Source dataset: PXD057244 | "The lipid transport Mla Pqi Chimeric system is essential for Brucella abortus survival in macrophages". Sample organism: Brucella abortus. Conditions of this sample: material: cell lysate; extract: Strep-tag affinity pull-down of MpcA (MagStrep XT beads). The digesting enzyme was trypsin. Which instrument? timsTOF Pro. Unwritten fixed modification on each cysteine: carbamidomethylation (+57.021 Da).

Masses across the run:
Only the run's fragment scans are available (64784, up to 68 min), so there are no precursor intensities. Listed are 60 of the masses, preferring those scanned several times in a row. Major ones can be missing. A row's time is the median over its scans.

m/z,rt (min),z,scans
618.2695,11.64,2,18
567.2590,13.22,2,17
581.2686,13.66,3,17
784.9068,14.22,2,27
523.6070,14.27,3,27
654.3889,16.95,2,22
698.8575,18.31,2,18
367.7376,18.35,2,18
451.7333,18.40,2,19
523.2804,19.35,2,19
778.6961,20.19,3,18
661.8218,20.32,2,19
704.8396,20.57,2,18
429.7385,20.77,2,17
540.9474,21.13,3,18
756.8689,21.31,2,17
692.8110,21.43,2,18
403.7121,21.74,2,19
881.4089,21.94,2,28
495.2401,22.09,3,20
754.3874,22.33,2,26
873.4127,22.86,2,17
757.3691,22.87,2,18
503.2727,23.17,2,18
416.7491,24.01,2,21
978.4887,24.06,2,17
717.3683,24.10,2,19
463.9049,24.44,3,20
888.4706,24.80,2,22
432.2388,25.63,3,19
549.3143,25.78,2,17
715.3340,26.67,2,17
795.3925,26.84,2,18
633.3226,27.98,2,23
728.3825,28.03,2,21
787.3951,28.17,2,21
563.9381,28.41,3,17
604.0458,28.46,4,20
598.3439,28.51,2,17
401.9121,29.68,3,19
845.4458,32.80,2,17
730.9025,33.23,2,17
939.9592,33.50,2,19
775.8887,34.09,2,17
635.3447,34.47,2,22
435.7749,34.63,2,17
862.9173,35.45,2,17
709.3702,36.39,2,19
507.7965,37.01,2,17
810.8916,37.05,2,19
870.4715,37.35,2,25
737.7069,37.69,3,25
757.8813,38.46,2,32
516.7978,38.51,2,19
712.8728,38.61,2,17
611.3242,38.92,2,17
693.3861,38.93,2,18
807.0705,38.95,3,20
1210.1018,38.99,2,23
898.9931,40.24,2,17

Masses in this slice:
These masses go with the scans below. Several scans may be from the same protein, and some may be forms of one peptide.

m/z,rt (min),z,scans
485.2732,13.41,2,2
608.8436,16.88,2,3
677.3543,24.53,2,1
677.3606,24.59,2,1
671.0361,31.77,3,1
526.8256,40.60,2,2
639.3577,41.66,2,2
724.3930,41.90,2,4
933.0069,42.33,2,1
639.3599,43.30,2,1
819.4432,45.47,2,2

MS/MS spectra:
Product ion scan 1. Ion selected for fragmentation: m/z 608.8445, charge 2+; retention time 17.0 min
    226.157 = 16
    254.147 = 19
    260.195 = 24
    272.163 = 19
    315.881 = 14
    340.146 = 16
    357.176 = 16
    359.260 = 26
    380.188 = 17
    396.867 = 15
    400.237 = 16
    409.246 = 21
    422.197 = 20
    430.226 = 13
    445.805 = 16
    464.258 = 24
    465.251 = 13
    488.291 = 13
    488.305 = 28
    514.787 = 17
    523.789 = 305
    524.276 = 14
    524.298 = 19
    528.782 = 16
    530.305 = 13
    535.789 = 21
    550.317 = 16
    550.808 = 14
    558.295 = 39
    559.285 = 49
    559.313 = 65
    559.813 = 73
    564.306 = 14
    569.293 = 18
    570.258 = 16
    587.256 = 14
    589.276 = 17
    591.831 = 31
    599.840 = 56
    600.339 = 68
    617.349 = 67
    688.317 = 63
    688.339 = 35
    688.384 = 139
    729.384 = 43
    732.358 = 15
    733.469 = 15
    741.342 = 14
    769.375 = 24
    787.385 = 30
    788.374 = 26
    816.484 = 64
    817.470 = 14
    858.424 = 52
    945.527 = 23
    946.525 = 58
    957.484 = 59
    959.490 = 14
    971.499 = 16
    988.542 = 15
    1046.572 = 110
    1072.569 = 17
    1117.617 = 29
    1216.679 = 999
Peak annotations:
260.195: y2 +LK
359.260: y3 +V
488.305: y4 +E
617.349: y5 +E
688.384: y6 +A
816.484: y7 +K
945.527: y8 +E
1046.572: y9 +T
523.789: y9++
1117.617: y10 +A
559.313: y10++
272.163: b3 +VAT
600.339: b6 +EKA
729.384: b7 +E
858.424: b8 +E
957.484: b9 +V
535.789: b10++ +L
400.237: y7-NH3++
464.258: y8-H2O++
514.787: y9-H2O++
254.147: b3-H2O
599.840: p-H2O++
1216.679: p
430.226: int ATEK
559.813: y10++ M+1
Sequence: VATEKAEEVLK
Reliability: confident, 99%
From: enoyl-CoA hydratase (fadB, Q578S1)

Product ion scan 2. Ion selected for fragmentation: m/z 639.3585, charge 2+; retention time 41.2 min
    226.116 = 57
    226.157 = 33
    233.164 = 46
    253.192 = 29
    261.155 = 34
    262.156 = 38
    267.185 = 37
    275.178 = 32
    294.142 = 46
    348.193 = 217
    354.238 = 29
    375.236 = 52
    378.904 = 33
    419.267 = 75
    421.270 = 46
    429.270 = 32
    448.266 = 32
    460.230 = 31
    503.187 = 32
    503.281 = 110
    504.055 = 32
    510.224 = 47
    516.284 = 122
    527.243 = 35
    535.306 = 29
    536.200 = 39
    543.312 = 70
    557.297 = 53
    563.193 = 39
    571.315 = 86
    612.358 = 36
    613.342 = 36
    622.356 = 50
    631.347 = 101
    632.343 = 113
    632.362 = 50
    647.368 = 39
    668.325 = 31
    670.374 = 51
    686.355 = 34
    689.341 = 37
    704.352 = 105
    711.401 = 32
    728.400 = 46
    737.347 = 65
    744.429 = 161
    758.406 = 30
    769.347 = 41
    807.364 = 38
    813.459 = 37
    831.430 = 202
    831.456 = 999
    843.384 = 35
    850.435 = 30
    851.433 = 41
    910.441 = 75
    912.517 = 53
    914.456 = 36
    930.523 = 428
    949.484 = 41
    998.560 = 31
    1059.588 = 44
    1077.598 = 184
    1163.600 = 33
Peak annotations:
261.155: y2 +NK
503.281: y4 +EL
631.347: y5 +Q
744.429: y6 +L
831.456: y7 +S
930.523: y8 +V
1077.598: y9 +F
348.193: b3 +SLF
647.368: b6 +VSL
613.342: y5-H2O
813.459: y7-H2O
912.517: y8-H2O
1059.588: y9-H2O
516.284: b5-H2O
758.406: b7-NH3
Sequence: SLFVSLQELNK
Reliability: confident, 99%
From: enoyl-CoA hydratase (fadB, Q578S1)

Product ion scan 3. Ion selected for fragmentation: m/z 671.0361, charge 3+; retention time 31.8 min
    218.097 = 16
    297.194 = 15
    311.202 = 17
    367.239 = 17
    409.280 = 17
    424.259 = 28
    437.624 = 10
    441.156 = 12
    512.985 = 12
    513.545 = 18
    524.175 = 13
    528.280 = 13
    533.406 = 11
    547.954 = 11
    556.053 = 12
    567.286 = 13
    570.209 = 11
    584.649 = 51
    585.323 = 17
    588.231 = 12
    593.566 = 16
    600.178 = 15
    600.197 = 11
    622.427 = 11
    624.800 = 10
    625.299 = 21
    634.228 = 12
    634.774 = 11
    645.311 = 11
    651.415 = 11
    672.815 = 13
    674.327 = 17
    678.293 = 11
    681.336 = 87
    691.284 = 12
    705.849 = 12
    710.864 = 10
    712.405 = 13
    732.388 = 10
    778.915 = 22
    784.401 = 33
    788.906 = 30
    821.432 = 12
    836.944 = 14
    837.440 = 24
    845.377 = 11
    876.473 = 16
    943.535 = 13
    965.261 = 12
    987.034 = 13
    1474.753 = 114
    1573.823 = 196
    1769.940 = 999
Peak annotations:
567.286: y10++
624.800: y11++ +D
681.336: y12++ +I
1474.753: y13 +L
1573.823: y14 +V
836.944: y15++ +V
1769.940: y16 +P
672.815: y12-NH3++
778.915: y14-NH3++
876.473: y16-H2O++
409.280: int IPVV
837.440: y15++ M+1
Sequence: AGIPVVLIDRDQESADKGK
Reliability: probable, 90%
From: enoyl-CoA hydratase (fadB, Q578S1)

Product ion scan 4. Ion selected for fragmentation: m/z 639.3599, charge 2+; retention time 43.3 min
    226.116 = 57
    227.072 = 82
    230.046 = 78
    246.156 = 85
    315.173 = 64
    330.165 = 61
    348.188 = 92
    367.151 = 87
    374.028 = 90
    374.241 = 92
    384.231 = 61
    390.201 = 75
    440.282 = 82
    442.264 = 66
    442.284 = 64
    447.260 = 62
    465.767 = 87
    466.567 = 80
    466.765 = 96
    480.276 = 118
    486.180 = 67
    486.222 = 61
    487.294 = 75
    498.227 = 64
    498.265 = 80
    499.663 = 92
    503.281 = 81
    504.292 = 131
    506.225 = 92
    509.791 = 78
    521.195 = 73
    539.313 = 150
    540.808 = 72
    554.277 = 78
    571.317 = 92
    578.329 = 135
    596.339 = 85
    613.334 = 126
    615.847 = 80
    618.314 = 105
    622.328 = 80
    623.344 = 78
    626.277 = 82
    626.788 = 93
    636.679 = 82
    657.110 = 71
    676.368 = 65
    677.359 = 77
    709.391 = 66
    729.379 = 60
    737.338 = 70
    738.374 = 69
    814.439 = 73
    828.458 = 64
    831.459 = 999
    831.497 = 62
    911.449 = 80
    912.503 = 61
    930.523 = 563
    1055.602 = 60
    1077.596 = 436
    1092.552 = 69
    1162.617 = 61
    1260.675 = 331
Same precursor as scan 2, but 2 min later. The peaks in common include scan 2's b3, y4, y7, y8 and y9.
Peak annotations:
374.241: y3 +LNK
503.281: y4 +E
831.459: y7 +SLQ
930.523: y8 +V
465.767: y8++
1077.596: y9 +F
348.188: b3 +SLF
447.260: b4 +V
613.334: y5-H2O
814.439: y7-NH3
912.503: y8-H2O
Sequence: SLFVSLQELNK
Reliability: confident, 99%
From: enoyl-CoA hydratase (fadB, Q578S1)

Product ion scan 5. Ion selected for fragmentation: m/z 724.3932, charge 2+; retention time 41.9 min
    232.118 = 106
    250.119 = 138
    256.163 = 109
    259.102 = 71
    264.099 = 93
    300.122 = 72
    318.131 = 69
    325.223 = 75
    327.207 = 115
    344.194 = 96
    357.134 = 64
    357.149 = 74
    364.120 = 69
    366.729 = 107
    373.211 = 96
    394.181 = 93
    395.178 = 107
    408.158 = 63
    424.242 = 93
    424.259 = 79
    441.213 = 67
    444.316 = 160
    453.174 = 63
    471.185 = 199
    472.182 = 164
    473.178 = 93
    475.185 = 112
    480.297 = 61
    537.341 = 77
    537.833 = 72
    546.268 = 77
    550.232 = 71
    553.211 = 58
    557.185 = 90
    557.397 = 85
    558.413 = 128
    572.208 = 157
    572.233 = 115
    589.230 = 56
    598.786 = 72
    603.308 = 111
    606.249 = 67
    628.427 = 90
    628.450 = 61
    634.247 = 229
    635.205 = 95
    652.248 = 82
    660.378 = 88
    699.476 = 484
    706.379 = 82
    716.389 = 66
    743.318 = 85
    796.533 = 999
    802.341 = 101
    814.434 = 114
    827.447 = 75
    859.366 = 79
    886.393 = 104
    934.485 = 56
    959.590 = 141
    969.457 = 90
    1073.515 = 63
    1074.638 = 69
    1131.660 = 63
Peak annotations:
444.316: y4
557.397: y5 +L
628.450: y6 +A
699.476: y7 +A
796.533: y8 +P
959.590: y9 +Y
480.297: y9++
318.131: b3 +ETS
652.248: b6 +GNY
300.122: b3-H2O
357.134: b4-H2O
471.185: b5-H2O
634.247: b6-H2O
802.341: b8-H2O
256.163: int AAL
259.102: int SGN
537.341: int PAALAI
Sequence: ETSGNYPAALAILK
Reliability: confident, 99%
From: enoyl-CoA hydratase (fadB, Q578S1)

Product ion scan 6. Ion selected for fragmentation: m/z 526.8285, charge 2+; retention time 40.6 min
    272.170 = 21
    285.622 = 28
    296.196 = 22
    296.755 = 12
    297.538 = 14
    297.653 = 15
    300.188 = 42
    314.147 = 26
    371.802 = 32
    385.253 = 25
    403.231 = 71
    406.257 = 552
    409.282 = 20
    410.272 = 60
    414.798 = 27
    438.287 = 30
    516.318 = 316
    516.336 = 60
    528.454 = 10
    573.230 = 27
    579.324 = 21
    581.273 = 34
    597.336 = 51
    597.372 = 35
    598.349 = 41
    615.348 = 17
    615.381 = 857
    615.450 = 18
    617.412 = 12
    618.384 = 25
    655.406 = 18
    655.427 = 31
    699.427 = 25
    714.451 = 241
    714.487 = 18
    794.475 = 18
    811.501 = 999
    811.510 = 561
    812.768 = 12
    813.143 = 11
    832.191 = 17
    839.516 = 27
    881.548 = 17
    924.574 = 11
Against scan 3, this peptide measures about 958.44 Da lighter. Moved by the same mass: that scan's y13 to 516.318 (y4 here), y14 to 615.381 (y5 here), y16 to 811.501 (y7 here).
Peak annotations:
403.231: y3 +IDR
516.318: y4 +L
615.381: y5 +V
714.451: y6 +V
811.501: y7 +P
406.257: y7++
924.574: y8 +I
597.372: y5-H2O
598.349: y5-NH3
794.475: y7-NH3
296.196: int PVV
409.282: int IPVV
Sequence: AGIPVVLIDR
Reliability: confident, 99%
From: enoyl-CoA hydratase (fadB, Q578S1)

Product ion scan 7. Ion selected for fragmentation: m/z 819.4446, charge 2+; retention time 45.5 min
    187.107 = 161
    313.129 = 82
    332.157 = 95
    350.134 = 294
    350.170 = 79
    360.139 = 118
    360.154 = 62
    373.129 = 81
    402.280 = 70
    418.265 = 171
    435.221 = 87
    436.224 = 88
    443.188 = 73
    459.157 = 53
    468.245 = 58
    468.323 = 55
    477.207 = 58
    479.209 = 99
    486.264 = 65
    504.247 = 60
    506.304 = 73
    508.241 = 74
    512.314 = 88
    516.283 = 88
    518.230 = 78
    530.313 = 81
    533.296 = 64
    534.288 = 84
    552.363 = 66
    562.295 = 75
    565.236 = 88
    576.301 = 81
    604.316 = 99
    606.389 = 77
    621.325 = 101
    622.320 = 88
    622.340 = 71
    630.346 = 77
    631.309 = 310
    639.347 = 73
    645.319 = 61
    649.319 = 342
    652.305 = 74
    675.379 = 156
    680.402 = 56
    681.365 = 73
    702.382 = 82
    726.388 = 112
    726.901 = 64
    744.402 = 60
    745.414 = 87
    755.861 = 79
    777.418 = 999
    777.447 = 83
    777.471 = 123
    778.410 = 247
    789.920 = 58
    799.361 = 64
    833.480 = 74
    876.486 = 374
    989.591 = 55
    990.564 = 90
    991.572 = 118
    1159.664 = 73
Peak annotations:
418.265: y4
533.296: y5 +D
777.418: y7 +PF
876.486: y8 +V
1159.664: y11 +GLL
726.388: y13++ +YE
187.107: b2 +SV
350.170: b3 +Y
479.209: b4 +E
649.319: b6 +GL
332.157: b3-H2O
518.230: b5-H2O
631.309: b6-H2O
744.402: b7-H2O
621.325: a6
350.134: int YEG
360.154: int PFD
Sequence: SVYEGLLVPFDTGLK
Reliability: confident, 99%
From: enoyl-CoA hydratase (fadB, Q578S1)

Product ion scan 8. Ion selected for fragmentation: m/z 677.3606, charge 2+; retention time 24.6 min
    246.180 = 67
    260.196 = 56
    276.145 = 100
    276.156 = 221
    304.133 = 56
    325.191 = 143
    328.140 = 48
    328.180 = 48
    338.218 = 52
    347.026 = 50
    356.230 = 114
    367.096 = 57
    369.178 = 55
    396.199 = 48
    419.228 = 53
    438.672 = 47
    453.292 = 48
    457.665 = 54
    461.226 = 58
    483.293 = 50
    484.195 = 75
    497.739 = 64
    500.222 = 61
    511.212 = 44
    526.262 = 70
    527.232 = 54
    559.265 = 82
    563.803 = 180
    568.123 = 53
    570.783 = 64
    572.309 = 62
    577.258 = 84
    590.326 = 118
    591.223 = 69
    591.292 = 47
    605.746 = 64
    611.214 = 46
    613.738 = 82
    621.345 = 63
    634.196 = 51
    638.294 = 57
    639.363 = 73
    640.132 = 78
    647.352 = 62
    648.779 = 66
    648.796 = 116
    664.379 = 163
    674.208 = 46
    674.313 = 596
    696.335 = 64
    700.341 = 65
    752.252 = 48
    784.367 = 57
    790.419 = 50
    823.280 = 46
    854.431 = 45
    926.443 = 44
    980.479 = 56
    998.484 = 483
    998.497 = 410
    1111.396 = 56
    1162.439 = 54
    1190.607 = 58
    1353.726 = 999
Peak annotations:
276.156: y2 +EK
577.258: y4 +WD
674.313: y5 +P
998.497: y8 +PVQ
563.803: y9++ +K
356.230: b4
784.367: y6-H2O
980.479: y8-H2O
338.218: b4-H2O
1190.607: b11-NH3
1353.726: p
Sequence: GGLKPVQPWDEK
Reliability: probable, 90%
From: enoyl-CoA hydratase (fadB, Q578S1)

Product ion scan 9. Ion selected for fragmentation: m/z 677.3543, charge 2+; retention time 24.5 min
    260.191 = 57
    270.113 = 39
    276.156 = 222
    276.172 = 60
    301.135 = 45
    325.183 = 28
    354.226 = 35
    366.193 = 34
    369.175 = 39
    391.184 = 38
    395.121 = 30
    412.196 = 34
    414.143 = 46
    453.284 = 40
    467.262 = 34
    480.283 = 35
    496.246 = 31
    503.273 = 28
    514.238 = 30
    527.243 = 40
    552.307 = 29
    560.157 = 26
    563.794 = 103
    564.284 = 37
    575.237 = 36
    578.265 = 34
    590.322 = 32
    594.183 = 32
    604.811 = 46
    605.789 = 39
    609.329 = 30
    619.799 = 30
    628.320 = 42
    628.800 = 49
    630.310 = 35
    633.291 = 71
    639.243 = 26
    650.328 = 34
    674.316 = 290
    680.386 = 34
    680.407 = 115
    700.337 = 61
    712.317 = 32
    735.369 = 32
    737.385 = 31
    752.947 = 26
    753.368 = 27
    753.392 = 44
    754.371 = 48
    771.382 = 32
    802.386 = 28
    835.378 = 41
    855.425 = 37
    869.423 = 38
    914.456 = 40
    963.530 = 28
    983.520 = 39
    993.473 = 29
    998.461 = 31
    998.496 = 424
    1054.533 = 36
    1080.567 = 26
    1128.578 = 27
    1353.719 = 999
The same precursor as scan 8 and at about the same time. The peaks in common include scan 8's y2, y5, y8 and y9++.
Peak annotations:
276.156: y2 +EK
391.184: y3 +D
674.316: y5 +PW
802.386: y6 +Q
998.496: y8 +PV
563.794: y9++ +K
453.284: b5
680.407: b7 +VQ
963.530: b9 +PW
1353.719: p
412.196: int QPW
Sequence: GGLKPVQPWDEK
Reliability: probable, 90%
From: enoyl-CoA hydratase (fadB, Q578S1)

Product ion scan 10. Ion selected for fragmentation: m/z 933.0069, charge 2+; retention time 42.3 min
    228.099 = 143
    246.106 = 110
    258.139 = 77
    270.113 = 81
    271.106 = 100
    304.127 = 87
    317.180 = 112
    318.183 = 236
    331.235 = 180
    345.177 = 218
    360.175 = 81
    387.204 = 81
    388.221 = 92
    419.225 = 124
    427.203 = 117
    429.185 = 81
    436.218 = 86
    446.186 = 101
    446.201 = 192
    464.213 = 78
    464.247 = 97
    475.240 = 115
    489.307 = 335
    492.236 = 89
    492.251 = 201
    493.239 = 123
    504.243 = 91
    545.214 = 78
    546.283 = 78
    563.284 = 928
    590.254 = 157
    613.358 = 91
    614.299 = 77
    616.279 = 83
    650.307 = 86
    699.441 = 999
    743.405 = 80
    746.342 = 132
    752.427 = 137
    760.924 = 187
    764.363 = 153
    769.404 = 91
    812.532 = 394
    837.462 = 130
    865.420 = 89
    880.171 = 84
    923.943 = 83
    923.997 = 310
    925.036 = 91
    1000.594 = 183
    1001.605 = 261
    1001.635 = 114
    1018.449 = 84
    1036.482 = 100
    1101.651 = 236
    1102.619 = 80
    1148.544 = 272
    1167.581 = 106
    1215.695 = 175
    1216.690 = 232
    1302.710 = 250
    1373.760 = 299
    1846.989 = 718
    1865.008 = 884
Peak annotations:
331.235: y3 +LAK
489.307: y5 +TG
699.441: y7 +PI
812.532: y8 +L
1000.594: y10 +ST
1101.651: y11 +T
1215.695: y12 +N
1302.710: y13 +S
1373.760: y14 +A
760.924: y15++ +F
246.106: b3 +SSA
345.177: b4 +V
492.251: b5 +F
563.284: b6 +A
650.307: b7 +S
764.363: b8 +N
865.420: b9 +T
837.462: y17-NH3++
228.099: b3-H2O
746.342: b8-H2O
1148.544: b12-H2O
317.180: a4
923.997: p-H2O++
1865.008: p
318.183: int AVF
1216.690: y12 M+1
Sequence: SSAVFASNTSTLPITGLAK
Reliability: confident, 99%
From: enoyl-CoA hydratase (fadB, Q578S1)

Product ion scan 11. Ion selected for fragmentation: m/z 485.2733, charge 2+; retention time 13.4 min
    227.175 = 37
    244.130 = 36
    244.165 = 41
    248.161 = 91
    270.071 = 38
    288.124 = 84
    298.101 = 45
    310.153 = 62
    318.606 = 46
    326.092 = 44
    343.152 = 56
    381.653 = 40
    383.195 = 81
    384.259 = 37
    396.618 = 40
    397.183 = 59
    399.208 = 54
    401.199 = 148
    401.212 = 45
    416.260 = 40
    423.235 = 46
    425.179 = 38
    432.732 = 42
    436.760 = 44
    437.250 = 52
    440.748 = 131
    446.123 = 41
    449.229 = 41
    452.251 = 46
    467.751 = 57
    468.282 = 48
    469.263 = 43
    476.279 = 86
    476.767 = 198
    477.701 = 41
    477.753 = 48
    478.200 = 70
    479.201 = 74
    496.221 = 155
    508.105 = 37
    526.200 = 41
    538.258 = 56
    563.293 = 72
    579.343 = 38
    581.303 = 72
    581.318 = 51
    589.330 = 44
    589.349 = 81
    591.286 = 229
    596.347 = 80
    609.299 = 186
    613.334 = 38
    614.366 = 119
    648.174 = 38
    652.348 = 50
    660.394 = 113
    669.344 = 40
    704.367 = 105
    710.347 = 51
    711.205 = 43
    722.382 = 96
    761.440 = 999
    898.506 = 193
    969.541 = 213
Peak annotations:
248.161: y2 +TK
589.349: y5 +DLI
660.394: y6 +A
761.440: y7 +T
898.506: y8 +H
310.153: b3 +AHT
496.221: b5 +AD
609.299: b6 +L
722.382: b7 +I
440.748: y8-H2O++
478.200: b5-H2O
591.286: b6-H2O
704.367: b7-H2O
581.303: a6
476.767: p-NH3++
969.541: p
227.175: int LI
425.179: int HTAD
Sequence: AHTADLITK
Reliability: confident, 99%
From: enoyl-CoA hydratase (fadB, Q578S1)

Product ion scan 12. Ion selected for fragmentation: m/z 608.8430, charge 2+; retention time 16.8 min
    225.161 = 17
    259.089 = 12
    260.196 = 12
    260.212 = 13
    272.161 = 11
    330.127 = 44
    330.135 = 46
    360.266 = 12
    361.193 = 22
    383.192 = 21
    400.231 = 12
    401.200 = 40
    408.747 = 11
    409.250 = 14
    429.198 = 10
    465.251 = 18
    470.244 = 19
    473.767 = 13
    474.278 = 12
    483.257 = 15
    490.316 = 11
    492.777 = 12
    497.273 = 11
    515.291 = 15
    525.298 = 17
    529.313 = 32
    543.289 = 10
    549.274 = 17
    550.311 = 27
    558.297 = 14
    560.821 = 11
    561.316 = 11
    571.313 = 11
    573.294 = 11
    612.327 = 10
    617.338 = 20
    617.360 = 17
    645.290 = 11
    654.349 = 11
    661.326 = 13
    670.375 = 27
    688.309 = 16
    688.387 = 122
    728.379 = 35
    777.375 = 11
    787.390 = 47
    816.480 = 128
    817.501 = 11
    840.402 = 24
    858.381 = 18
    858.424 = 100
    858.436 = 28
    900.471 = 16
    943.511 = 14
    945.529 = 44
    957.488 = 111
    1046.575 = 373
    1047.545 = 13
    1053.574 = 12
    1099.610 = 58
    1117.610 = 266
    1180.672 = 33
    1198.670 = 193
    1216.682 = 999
Same precursor as scan 1 and at about the same time. Shared peaks include that scan's b9, y2, y5, y6, y7, y8, y9 and y10.
Peak annotations:
260.196: y2 +LK
617.360: y5 +EEV
688.387: y6 +A
816.480: y7 +K
408.747: y7++
945.529: y8 +E
1046.575: y9 +T
1117.610: y10 +A
272.161: b3 +VAT
401.200: b4 +E
858.424: b8
957.488: b9 +V
670.375: y6-H2O
400.231: y7-NH3++
1099.610: y10-H2O
550.311: y10-H2O++
383.192: b4-H2O
840.402: b8-H2O
470.244: b9-H2O++
1216.682: p
429.198: int AEEV
Sequence: VATEKAEEVLK
Reliability: confident, 99%
From: enoyl-CoA hydratase (fadB, Q578S1)

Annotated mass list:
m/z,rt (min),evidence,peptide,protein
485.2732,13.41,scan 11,AHTADLITK,fadB
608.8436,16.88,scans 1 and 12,VATEKAEEVLK,fadB
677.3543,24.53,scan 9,GGLKPVQPWDEK,fadB
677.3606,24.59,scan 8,GGLKPVQPWDEK,fadB
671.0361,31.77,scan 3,AGIPVVLIDRDQESADKGK,fadB
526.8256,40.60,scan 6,AGIPVVLIDR,fadB
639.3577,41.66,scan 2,SLFVSLQELNK,fadB
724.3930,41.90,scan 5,ETSGNYPAALAILK,fadB
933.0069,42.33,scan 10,SSAVFASNTSTLPITGLAK,fadB
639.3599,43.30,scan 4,SLFVSLQELNK,fadB
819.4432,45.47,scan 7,SVYEGLLVPFDTGLK,fadB

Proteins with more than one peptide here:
- Scans 1, 2, 3, 4, 5, 6, 7, 8, 9, 10, 11 and 12: 9 peptides of enoyl-CoA hydratase (fadB, Q578S1). These scans cover residues 215-226, 254-282, 303-313, 348-375 and 422-451 of its 738 residues.